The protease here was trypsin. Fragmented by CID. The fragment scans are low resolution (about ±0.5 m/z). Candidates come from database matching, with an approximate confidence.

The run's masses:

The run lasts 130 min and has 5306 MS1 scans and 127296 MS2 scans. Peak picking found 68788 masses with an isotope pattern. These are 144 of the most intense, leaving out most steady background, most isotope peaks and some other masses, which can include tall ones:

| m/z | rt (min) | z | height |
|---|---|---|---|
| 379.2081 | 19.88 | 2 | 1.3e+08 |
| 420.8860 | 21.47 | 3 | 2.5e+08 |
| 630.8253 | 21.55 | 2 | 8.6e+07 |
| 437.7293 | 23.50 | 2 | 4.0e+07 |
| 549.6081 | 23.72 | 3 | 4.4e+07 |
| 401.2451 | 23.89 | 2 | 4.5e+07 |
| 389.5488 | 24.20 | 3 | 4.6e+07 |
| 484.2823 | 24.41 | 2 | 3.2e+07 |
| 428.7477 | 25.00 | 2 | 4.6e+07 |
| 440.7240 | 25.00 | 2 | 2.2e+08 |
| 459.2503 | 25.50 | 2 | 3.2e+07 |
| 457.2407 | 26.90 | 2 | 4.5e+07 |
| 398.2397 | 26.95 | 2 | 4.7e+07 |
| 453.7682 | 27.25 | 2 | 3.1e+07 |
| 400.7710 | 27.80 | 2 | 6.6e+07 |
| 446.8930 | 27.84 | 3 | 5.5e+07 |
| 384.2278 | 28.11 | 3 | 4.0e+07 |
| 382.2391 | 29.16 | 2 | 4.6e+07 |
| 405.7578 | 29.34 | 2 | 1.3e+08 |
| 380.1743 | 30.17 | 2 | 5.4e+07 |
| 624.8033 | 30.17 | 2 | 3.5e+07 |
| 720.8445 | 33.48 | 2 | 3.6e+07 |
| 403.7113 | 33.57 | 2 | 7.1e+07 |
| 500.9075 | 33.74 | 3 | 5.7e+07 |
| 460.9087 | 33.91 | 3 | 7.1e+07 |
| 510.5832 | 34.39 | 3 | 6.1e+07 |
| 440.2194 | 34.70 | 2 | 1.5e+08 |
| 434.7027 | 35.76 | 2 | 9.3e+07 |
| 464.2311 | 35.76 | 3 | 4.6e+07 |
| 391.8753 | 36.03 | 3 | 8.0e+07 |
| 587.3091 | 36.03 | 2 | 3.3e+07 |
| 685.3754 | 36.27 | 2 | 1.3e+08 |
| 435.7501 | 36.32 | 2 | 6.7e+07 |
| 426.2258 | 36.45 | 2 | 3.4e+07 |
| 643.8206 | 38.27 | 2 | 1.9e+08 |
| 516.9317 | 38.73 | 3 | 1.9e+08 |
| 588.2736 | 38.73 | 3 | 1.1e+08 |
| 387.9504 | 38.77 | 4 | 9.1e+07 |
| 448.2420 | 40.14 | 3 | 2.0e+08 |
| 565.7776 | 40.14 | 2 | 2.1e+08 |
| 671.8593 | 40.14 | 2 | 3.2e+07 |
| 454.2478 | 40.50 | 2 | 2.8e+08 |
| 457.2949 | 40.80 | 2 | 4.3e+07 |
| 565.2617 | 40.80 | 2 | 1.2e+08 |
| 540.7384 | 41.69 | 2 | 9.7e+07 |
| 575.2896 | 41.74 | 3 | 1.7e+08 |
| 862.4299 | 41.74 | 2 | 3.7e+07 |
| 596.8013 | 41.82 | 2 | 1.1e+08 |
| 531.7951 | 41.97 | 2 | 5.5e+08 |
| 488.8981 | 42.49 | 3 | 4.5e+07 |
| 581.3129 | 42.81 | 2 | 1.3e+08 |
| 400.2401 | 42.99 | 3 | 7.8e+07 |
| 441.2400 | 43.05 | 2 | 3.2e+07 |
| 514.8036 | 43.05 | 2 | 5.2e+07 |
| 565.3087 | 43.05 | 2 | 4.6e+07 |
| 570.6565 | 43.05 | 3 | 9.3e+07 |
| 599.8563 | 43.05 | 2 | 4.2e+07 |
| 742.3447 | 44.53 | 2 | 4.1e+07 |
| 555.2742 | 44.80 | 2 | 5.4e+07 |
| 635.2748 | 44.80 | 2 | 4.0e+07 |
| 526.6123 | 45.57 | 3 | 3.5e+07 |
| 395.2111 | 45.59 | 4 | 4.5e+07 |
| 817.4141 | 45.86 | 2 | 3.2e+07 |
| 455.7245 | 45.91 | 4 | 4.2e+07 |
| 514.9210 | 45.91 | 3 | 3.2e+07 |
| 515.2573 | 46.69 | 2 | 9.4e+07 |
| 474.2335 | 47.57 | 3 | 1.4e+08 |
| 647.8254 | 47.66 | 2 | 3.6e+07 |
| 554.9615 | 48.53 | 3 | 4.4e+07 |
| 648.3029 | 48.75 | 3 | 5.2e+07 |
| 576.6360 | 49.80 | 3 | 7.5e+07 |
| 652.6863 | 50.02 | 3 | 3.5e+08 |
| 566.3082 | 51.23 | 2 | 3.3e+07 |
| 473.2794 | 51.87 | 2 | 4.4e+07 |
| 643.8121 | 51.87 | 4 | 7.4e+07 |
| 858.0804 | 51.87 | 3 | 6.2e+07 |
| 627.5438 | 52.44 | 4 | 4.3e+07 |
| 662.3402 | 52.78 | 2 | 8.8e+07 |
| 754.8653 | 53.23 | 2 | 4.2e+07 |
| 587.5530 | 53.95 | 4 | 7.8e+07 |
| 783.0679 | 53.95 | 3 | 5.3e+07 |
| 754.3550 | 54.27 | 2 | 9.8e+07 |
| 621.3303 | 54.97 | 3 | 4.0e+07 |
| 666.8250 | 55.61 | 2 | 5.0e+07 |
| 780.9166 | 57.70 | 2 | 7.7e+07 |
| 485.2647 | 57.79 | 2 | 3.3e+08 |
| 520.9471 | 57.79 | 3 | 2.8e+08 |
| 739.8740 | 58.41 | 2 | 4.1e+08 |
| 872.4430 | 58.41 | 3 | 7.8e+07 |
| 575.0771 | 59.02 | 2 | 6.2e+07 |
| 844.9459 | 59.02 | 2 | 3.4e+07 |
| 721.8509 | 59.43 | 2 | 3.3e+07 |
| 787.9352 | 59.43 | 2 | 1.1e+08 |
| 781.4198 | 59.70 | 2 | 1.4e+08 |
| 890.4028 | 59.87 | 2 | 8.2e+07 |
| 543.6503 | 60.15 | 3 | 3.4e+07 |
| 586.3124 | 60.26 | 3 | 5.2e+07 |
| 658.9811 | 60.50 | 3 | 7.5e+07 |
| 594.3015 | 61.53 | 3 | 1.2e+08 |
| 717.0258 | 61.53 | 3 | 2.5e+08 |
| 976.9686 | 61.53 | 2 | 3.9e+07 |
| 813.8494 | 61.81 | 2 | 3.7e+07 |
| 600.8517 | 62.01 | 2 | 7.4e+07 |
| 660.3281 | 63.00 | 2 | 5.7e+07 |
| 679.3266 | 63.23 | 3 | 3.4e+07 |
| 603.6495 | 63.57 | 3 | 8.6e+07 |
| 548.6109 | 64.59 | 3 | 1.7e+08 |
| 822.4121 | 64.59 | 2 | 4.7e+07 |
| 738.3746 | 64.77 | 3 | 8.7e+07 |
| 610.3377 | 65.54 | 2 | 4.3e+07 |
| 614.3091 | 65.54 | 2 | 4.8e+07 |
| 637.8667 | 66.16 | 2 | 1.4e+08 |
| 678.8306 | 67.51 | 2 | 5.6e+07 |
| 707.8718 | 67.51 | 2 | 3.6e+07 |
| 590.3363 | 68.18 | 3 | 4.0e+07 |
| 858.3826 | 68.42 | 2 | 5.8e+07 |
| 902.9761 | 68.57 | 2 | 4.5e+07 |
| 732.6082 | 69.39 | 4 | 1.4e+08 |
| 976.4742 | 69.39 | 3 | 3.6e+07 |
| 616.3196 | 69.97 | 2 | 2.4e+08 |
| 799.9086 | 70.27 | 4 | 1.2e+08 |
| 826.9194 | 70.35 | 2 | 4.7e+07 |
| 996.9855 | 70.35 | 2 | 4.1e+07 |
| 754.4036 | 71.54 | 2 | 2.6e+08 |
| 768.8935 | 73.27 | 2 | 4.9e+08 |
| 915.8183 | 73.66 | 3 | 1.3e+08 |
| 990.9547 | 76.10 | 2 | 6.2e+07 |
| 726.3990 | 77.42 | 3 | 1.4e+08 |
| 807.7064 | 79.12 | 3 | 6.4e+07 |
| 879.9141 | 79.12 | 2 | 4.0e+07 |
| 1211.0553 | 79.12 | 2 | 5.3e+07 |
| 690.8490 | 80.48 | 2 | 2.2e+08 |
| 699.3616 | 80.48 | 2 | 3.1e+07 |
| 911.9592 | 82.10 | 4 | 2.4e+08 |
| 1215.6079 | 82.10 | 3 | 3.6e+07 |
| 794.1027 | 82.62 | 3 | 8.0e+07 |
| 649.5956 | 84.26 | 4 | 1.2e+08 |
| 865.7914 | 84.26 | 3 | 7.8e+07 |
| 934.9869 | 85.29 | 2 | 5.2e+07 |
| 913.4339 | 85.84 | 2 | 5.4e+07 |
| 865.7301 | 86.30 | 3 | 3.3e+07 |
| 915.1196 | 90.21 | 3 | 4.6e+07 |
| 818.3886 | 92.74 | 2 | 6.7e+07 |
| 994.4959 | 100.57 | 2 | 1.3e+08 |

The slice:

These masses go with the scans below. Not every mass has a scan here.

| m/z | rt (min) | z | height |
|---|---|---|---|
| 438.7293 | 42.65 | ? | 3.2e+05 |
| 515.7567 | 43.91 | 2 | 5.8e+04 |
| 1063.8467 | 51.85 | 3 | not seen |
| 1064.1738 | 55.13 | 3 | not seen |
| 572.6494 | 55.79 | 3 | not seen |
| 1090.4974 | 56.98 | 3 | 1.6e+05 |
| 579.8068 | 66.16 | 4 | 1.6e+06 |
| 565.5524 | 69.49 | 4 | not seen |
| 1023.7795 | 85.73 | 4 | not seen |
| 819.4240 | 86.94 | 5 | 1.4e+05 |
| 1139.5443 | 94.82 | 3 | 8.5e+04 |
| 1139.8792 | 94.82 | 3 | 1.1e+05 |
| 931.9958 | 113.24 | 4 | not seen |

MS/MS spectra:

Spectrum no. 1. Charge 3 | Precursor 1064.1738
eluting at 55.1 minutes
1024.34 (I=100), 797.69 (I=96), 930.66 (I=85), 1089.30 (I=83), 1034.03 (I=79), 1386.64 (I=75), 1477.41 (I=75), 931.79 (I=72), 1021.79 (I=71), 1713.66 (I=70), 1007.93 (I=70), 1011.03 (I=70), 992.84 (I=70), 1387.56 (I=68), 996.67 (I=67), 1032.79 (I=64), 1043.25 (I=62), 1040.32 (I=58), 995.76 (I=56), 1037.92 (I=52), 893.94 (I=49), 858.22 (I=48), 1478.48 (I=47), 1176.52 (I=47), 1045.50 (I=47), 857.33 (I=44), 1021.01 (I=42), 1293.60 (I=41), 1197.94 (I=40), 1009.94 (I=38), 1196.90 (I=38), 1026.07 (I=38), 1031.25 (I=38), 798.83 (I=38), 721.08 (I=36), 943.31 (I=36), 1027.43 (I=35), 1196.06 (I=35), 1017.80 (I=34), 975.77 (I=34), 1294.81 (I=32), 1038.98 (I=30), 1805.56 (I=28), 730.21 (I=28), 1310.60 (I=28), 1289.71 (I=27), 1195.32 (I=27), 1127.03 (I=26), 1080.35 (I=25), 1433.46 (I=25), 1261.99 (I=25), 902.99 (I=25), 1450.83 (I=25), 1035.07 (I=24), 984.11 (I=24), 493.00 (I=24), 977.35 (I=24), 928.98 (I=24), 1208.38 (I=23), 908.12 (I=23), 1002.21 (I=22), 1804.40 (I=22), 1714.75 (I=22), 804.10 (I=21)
Fragment matches: b15-H2O 2+ 730.21 | y7 804.10 | y16 2+ 857.33 | b18 2+ 902.99 | y17 2+ 908.12 | b10 1002.21 | y19 2+ or b20 2+ 1007.93 | y10 or b11 1089.30 | y11 or b12 1176.52 | y12 or b13 1289.71 | y13 1386.64 | y13 iso1 1387.56 | b15 1477.41 | b15 iso1 1478.48 | y16 1713.66 | y16 iso1 1714.75
Ranked matches:
  RSN(deam)SVDTGPSSSLSTPTEPLSPTSSLGEERN	0.40
  RSNSVDTGPSSSLSTPTEPLSPTSSLGEERN at M+1	0.35

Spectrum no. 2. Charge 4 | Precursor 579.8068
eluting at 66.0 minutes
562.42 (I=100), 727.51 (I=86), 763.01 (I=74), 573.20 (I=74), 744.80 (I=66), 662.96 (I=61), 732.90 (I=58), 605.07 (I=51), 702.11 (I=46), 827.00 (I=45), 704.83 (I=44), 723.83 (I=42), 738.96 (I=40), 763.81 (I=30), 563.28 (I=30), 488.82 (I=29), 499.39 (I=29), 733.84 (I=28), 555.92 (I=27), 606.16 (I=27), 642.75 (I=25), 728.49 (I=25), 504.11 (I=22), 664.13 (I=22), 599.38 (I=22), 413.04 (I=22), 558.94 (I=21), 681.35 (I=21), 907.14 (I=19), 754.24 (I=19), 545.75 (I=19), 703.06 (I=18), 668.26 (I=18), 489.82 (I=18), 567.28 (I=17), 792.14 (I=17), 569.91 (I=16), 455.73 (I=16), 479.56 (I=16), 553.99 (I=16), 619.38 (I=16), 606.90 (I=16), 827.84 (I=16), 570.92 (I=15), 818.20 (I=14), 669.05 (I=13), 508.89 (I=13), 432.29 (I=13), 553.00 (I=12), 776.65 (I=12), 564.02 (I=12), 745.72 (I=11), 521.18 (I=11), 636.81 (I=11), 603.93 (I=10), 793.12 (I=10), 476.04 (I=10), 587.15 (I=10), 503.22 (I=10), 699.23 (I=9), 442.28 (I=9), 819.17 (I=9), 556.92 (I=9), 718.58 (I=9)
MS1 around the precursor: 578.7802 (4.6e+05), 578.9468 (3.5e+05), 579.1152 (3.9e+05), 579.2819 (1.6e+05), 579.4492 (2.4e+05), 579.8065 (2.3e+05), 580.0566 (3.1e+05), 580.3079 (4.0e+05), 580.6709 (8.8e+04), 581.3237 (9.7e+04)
Fragment matches: b5 504.11 | b11 2+ 603.93 | y15 3+ 605.07 | y11 2+ 662.96 | y18 3+ 704.83 | y19 3+ 723.83 | y12 2+ 727.51 | y13 2+ 763.01 | y14 2+ 827.00 | y15 2+ 907.14
Ranked matches:
  FGADIC(cam)QAELTIIDKPHFIK	0.99

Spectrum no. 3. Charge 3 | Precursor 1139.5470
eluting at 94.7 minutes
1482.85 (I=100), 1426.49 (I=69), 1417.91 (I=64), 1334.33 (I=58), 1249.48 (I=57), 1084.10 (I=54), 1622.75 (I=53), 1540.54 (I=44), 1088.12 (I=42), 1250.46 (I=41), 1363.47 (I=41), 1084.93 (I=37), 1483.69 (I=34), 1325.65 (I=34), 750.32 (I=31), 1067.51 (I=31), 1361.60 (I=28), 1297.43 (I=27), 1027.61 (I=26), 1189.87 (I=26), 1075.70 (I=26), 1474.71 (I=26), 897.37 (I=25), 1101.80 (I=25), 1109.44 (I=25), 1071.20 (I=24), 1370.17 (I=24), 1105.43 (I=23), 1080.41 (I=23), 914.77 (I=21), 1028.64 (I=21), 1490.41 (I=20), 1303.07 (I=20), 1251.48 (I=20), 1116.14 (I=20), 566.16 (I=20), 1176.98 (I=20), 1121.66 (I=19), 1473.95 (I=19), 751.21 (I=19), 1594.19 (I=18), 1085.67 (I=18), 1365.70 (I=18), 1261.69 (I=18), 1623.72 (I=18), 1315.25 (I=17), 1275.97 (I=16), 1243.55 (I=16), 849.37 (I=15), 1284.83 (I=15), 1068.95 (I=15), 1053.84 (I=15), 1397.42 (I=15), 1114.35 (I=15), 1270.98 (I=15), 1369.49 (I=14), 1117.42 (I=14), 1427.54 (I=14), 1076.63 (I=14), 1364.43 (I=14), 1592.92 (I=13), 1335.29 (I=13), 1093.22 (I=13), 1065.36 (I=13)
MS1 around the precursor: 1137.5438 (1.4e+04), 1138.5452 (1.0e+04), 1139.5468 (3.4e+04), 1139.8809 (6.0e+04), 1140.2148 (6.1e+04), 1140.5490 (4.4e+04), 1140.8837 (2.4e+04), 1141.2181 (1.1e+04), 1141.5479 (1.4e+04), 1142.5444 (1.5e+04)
Fragment matches: y4 566.16 | y6 750.32 | y6 iso1 751.21 | y7 849.37 | b17 2+ 1027.61 | y19 2+ 1101.80 | y11 1249.48 | y11 iso1 1250.46 | b22 2+ 1284.83 | b23 2+ 1334.33 | y12 1363.47 | y12 iso1 1364.43 | b24 2+ 1369.49 | b25 2+ 1426.49 | b26 2+ 1482.85 | b27 2+ 1540.54 | b13 1622.75 | b13 iso1 1623.72
Ranked matches:
  HILANFNNYQFFIGENMNPDGMVALLDYR	0.90

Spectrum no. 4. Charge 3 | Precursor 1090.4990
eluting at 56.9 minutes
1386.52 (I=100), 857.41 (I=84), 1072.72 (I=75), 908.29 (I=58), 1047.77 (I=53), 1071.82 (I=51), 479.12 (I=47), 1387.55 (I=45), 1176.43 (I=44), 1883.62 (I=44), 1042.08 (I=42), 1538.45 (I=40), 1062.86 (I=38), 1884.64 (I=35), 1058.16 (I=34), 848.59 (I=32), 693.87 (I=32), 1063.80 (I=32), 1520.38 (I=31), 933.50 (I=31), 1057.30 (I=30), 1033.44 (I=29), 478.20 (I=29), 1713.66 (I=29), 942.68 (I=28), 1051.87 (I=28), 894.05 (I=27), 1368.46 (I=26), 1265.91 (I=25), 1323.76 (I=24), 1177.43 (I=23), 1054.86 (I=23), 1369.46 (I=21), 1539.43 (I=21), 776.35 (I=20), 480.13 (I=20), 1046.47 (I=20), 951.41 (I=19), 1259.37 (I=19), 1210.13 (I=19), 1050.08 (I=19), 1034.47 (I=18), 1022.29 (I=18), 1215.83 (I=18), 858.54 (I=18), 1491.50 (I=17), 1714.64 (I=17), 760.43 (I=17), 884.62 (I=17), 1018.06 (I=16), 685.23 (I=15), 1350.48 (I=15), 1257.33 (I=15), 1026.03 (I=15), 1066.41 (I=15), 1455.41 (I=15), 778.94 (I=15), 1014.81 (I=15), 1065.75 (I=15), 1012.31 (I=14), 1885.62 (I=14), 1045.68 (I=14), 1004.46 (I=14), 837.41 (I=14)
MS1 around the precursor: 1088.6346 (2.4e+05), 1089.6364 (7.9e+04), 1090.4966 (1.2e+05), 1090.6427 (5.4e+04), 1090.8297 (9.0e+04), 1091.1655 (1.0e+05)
Fragment matches: y13 2+ 693.87 | b7 760.43 | b15 2+ 778.94 | y16 2+ 857.41 | y17 2+ 908.29 | b18-H2O 2+ 933.50 | y18 2+ 951.41 | b21-H3PO4 2+ 1042.08 | b30 3+ 1046.47 | b20 2+ 1047.77 | y20 2+ 1051.87 | precursor-H3PO4 3+ 1058.16 | y11 1176.43 | y11 iso1 1177.43 | b13-H2O 1350.48 | b13 1368.46 | b13 iso1 1369.46 | y13 1386.52 | y13 iso1 1387.55 | b14 1455.41 | b29 2+ 1491.50 | b30-H3PO4 2+ 1520.38 | y16 1713.66 | y16 iso1 1714.64 | b18 1883.62 | b18 iso1 1884.64
Ranked matches:
  RSNSVDTGPS(ph)SSLSTPTEPLSPTSSLGEERN	0.25
  RSNSVDTGPSS(ph)SLSTPTEPLSPTSSLGEERN	0.25
  RS(ph)NSVDTGPSSSLSTPTEPLSPTSSLGEERN	0.15
  RSNS(ph)VDTGPSSSLSTPTEPLSPTSSLGEERN	0.15

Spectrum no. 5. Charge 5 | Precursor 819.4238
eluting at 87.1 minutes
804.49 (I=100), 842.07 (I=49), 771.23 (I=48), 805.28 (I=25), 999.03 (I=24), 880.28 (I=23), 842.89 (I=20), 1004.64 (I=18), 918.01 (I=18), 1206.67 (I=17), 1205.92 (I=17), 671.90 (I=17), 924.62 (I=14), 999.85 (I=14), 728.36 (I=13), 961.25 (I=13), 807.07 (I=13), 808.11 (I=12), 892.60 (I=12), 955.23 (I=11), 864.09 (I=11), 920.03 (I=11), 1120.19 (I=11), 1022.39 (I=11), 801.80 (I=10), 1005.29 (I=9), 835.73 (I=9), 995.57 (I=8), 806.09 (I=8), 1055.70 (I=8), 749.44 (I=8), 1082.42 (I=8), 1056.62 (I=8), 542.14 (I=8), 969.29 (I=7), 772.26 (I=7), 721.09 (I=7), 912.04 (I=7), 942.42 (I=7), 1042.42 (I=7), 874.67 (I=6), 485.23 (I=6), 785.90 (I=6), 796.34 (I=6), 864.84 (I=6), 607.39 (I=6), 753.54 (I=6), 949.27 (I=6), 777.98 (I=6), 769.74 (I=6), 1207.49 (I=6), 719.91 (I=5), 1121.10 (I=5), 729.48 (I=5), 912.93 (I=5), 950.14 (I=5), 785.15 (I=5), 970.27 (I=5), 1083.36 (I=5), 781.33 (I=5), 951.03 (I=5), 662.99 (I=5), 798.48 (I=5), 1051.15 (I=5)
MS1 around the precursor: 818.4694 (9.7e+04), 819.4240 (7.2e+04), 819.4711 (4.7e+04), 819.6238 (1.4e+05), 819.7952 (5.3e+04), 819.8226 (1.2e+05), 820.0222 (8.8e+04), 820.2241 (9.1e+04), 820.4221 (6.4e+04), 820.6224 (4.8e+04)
Fragment matches: b12 2+ 671.90 | b13 2+ 728.36 | y21 3+ 804.49 | b15 2+ 842.07 | b8-H2O or y23 3+ 880.28 | y24 3+ 918.01 | y26 3+ 1004.64 | b10 1082.42 | b10 iso1 1083.36
Ranked matches:
  HLEGMSDQAIMELNLPTGIPIVYELDQN(deam)LKPTKPMR	0.25
  HLEGMSDQAIMELNLPTGIPIVYELDQ(deam)NLKPTKPMR	0.10

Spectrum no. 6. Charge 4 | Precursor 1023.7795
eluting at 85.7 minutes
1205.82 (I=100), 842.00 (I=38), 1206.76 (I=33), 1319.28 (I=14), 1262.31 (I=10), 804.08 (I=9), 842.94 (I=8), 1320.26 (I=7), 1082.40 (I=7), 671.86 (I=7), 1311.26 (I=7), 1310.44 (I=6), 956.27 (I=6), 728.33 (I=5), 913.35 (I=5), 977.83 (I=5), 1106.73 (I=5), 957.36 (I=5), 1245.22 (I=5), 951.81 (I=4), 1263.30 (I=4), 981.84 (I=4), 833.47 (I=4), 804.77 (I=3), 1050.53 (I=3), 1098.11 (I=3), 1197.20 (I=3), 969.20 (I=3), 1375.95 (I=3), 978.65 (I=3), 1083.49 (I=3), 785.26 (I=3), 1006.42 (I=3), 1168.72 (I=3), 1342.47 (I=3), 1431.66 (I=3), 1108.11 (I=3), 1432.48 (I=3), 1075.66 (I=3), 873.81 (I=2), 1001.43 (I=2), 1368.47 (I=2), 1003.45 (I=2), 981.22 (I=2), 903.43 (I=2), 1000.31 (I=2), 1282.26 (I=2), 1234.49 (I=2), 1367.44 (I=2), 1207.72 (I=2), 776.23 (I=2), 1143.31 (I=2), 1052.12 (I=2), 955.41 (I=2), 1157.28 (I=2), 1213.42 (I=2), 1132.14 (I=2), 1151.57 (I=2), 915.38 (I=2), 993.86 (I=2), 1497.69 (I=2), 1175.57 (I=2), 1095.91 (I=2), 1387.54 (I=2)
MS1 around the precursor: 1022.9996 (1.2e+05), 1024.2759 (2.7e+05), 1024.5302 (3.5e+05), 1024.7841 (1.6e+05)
Fragment matches: y21 3+ 804.08 | b15 2+ or y22 3+ 842.00 | b10 1082.40 | b10 iso1 1083.49 | y19 2+ 1106.73 | y20 2+ 1157.28 | y21 2+ 1205.82 | b23 2+ or y22 2+ 1262.31 | y23 2+ or y35 3+ 1319.28 | b12 1342.47 | y24 2+ 1375.95
Ranked matches:
  HLEGMSDQAIMELNLPTGIPIVYELDQNLKPTKPMR	0.90

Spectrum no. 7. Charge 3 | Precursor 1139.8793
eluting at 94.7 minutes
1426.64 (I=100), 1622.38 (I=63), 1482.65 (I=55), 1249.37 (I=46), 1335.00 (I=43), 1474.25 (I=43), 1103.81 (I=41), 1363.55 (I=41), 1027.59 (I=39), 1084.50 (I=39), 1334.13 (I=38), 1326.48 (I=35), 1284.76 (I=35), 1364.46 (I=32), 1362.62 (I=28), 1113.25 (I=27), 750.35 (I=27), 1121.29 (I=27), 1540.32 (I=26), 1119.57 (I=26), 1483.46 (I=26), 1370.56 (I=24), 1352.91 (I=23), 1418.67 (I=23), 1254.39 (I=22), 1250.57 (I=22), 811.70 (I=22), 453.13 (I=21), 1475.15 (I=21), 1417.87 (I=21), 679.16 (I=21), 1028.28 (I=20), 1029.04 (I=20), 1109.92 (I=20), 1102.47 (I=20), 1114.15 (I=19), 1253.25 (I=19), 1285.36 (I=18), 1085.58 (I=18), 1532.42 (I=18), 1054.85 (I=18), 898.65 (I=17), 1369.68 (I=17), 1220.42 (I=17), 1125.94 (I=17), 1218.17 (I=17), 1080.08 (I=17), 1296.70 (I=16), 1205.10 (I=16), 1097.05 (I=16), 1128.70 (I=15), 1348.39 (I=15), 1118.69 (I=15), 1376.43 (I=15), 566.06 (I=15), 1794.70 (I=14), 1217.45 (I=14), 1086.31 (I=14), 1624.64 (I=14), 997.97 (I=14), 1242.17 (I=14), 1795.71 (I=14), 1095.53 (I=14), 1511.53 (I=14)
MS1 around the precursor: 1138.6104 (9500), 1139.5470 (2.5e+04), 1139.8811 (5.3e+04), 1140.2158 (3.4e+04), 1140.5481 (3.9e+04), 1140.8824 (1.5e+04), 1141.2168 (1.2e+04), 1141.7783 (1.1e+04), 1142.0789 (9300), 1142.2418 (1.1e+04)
Fragment matches: y3 453.13 | y4 566.06 | y5 or b6-NH3 679.16 | y6 750.35 | b17 2+ 1027.59 | y18 2+ 1028.28 | b18 2+ 1084.50 | y11 1249.37 | y11 iso1 1250.57 | b22 2+ 1284.76 | b23 2+ 1334.13 | b11 1362.62 | y12 1363.55 | y12 iso1 1364.46 | b24 2+ 1369.68 | b25 2+ 1426.64 | b26 2+ 1482.65 | b27 2+ 1540.32 | y16 1794.70 | y16 iso1 1795.71
Ranked matches:
  HILANFNNYQFFIGENMNPDGMVALLDYR at M+1	0.90

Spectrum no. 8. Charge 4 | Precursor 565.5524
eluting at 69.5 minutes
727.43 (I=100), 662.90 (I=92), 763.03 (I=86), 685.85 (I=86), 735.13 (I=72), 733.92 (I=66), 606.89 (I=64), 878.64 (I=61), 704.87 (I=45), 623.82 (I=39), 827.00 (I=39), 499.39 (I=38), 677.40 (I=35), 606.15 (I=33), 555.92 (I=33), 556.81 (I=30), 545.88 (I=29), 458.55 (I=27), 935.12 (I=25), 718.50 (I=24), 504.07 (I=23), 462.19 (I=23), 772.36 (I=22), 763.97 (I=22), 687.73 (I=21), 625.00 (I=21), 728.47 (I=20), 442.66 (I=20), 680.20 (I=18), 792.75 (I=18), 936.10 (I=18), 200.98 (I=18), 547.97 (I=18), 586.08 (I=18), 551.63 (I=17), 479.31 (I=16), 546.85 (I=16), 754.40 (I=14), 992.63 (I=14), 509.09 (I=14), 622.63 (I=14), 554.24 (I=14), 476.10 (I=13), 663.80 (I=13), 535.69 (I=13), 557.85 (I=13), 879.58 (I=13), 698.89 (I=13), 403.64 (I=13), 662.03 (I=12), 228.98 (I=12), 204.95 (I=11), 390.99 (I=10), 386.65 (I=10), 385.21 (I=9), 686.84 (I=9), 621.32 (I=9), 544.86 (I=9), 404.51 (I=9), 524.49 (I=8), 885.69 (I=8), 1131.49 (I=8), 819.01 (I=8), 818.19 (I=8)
Compared with scan 2, the neutral mass is about 57.02 Da lighter. Shared peaks include scan 2's b5, y11 2+, y12 2+, y13 2+ and y14 2+. Moved by the same mass, divided by the ion's charge: scan 2's y15 2+ to 878.64, y15 3+ to 586.08, y18 3+ to 685.85.
Fragment matches: b2 204.95 | y6 2+ 385.21 | b4 390.99 | a5 476.10 | y8 2+ 499.39 | b5 504.07 | y13 3+ 509.09 | b10 2+ 524.49 | y14 3+ 551.63 | y9 2+ 555.92 | y15 3+ 586.08 | y10 2+ 606.15 | b12-H2O 2+ 622.63 | y16 3+ 623.82 | y11 2+ 662.90 | y18 3+ 685.85 | y19 3+ or b19 3+ 704.87 | y12 2+ 727.43 | b7 735.13 | y13 2+ 763.03 | y14 2+ 827.00 | y15 2+ 878.64 | b9 or y16 2+ 935.12 | y17 2+ 992.63
Ranked matches:
  FGADICQAELTIIDKPHFIK	0.99

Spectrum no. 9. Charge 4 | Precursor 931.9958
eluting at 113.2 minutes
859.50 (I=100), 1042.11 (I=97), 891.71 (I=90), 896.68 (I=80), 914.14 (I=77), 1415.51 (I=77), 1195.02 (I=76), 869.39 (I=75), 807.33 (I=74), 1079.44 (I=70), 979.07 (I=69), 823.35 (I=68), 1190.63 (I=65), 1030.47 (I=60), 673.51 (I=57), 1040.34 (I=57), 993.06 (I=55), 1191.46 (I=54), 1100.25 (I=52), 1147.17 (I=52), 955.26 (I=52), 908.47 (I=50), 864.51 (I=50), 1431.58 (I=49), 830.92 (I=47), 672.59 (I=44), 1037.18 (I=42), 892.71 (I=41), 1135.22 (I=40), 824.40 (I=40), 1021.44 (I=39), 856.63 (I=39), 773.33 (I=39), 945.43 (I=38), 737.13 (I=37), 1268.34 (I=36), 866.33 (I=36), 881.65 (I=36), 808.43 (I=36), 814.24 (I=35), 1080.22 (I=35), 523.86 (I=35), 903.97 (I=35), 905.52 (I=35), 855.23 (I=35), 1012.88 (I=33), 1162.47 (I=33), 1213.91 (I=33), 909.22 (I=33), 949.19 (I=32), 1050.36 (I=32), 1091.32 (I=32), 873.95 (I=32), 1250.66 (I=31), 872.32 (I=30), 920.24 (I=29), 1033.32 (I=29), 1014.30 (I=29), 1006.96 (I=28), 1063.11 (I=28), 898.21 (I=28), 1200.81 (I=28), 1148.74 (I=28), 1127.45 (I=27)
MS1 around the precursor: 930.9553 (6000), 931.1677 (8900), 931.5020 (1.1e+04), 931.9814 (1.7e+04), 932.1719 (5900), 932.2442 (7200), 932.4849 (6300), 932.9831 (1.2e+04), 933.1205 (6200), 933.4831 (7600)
Fragment matches: y24 3+ 869.39 | y16 2+ 898.21 | b17 2+ 909.22 | y31 3+ or b32 3+ 1135.22 | b21 2+ 1147.17 | y10 1190.63 | y10 iso1 1191.46 | y13 1431.58
Ranked matches:
  AHLNDLENIVPFLGIGLLYSLSGPDLSTALMHFR at M+1	0.15
  AHLNDLEN(deam)IVPFLGIGLLYSLSGPDLSTALMHFR	0.15
  AHLN(deam)DLENIVPFLGIGLLYSLSGPDLSTALMHFR	0.10

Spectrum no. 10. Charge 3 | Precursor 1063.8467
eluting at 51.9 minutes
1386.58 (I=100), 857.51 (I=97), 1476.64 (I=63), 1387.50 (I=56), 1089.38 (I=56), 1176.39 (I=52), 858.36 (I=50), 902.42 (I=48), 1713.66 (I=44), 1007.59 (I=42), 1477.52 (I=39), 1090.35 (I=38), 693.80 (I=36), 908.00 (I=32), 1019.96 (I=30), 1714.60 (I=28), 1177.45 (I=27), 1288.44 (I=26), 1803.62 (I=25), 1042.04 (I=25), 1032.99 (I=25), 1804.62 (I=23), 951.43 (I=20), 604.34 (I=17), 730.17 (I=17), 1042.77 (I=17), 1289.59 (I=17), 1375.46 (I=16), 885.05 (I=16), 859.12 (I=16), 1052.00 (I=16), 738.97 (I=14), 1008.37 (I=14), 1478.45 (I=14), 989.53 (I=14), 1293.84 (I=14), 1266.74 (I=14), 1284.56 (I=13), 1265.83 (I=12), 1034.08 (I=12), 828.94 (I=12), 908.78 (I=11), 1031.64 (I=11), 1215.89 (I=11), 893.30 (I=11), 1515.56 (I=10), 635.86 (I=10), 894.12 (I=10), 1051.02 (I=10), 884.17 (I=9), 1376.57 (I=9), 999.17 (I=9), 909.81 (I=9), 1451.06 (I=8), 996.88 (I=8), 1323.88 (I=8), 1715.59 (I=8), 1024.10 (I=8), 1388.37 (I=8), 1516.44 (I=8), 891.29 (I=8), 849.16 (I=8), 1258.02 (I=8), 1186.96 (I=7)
Fragment matches: y13 2+ 693.80 | b15-NH3 2+ or b15-H2O 2+ 730.17 | b15 2+ 738.97 | b17-H2O 2+ 828.94 | y16 2+ 857.51 | y8 891.29 | b18-H2O 2+ 893.30 | b18 2+ 902.42 | y17 2+ 908.00 | y18 2+ 951.43 | b20 2+ 1007.59 | b30 3+ 1019.96 | b21-H2O 2+ 1042.04 | b21 2+ 1051.02 | y20 2+ 1052.00 | y10 1089.38 | y10 iso1 1090.35 | y11 1176.39 | y11 iso1 1177.45 | y23 2+ 1186.96 | y24 2+ 1215.89 | y25-NH3 2+ 1258.02 | y25 2+ 1265.83 | b26-H2O 2+ 1284.56 | b13 1288.44 | b26 2+ 1293.84 | y26 2+ 1323.88 | b14 1375.46 | b14 iso1 1376.57 | y13 1386.58 | y13 iso1 1387.50 | b29 2+ 1451.06 | b15 1476.64 | b15 iso1 1477.52 | y14 1515.56 | y14 iso1 1516.44 | y16 1713.66 | y16 iso1 1714.60 | b18 1803.62 | b18 iso1 1804.62
Ranked matches:
  RSNSVDTGPSSSLSTPTEPLSPTSSLGEERN	0.99

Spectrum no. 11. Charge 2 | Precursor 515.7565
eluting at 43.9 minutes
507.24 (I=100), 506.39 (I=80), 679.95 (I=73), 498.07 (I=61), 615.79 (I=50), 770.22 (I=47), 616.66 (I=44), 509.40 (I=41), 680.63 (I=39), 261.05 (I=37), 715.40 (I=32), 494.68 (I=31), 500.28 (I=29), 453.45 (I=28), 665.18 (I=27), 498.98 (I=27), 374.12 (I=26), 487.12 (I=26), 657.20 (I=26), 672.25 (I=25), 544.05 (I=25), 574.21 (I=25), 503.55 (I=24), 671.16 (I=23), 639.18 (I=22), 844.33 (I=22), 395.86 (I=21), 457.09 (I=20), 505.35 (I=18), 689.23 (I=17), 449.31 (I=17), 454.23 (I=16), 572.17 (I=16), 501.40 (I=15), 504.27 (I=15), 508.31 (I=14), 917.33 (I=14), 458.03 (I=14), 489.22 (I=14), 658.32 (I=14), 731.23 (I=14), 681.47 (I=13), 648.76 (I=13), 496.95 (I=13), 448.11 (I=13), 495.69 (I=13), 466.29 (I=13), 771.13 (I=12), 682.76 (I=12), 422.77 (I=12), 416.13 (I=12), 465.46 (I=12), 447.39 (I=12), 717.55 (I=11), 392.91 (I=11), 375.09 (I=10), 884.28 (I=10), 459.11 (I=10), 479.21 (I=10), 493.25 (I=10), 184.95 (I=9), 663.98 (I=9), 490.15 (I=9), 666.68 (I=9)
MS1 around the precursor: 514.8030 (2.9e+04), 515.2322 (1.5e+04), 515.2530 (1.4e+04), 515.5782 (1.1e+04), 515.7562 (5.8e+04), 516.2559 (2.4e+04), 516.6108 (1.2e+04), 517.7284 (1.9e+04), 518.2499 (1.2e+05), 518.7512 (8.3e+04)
Fragment matches: y2 261.05 | y3 374.12 | b4 457.09 | y4 487.12 | precursor-H2O 2+ 506.39 | b5 544.05 | y5 574.21 | b6-H2O 639.18 | b6 657.20 | b6 iso1 658.32 | y6-NH3 672.25 | y6 689.23 | b7 770.22 | b7 iso1 771.13 | b8 884.28
Ranked matches:
  (pyro)-QETDSLLNK	0.99

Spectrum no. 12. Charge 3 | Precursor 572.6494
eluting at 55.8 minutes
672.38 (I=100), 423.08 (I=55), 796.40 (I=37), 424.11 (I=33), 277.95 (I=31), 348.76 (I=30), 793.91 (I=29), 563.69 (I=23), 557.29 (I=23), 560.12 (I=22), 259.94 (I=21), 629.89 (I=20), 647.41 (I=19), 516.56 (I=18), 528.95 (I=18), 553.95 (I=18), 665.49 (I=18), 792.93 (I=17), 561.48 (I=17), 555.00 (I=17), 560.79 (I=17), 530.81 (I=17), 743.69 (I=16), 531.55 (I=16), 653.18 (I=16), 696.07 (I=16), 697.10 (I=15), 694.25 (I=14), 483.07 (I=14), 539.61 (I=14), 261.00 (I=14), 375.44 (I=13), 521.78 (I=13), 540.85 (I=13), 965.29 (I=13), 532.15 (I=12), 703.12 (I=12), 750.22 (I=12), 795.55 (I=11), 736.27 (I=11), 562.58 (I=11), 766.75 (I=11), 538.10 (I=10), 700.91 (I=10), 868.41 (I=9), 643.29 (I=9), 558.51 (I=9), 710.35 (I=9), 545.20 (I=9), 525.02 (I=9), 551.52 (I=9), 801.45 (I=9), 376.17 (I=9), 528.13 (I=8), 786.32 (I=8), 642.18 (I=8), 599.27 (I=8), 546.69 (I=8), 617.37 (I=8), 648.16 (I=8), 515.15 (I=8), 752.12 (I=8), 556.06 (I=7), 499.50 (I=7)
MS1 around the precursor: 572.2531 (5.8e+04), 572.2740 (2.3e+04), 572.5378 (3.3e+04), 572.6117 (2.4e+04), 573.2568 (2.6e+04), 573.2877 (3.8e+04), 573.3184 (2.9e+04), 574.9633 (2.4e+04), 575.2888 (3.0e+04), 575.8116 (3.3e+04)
Fragment matches: b8 or y14 2+ 672.38 | y15 2+ 700.91 | y16 2+ 766.75
Ranked matches:
  ALMGGGGKAKVSGRPSSR	0.60

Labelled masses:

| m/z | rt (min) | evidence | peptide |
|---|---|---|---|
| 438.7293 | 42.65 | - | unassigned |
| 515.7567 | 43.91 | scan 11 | (pyro)-QETDSLLNK |
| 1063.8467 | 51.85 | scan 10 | RSNSVDTGPSSSLSTPTEPLSPTSSLGEERN |
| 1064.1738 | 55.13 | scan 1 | RSN(deam)SVDTGPSSSLSTPTEPLSPTSSLGEERN (only a guess) |
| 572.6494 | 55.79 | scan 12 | ALMGGGGKAKVSGRPSSR (uncertain) |
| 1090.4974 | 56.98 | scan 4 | RSNSVDTGPS(ph)SSLSTPTEPLSPTSSLGEERN (only a guess) |
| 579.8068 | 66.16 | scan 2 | FGADIC(cam)QAELTIIDKPHFIK |
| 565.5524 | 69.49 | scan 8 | FGADICQAELTIIDKPHFIK |
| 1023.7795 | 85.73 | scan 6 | HLEGMSDQAIMELNLPTGIPIVYELDQNLKPTKPMR |
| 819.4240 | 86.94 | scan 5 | HLEGMSDQAIMELNLPTGIPIVYELDQN(deam)LKPTKPMR (only a guess) |
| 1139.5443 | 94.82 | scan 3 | HILANFNNYQFFIGENMNPDGMVALLDYR |
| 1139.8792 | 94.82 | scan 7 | HILANFNNYQFFIGENMNPDGMVALLDYR at M+1 |
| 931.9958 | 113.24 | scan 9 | AHLNDLENIVPFLGIGLLYSLSGPDLSTALMHFR at M+1 (only a guess) |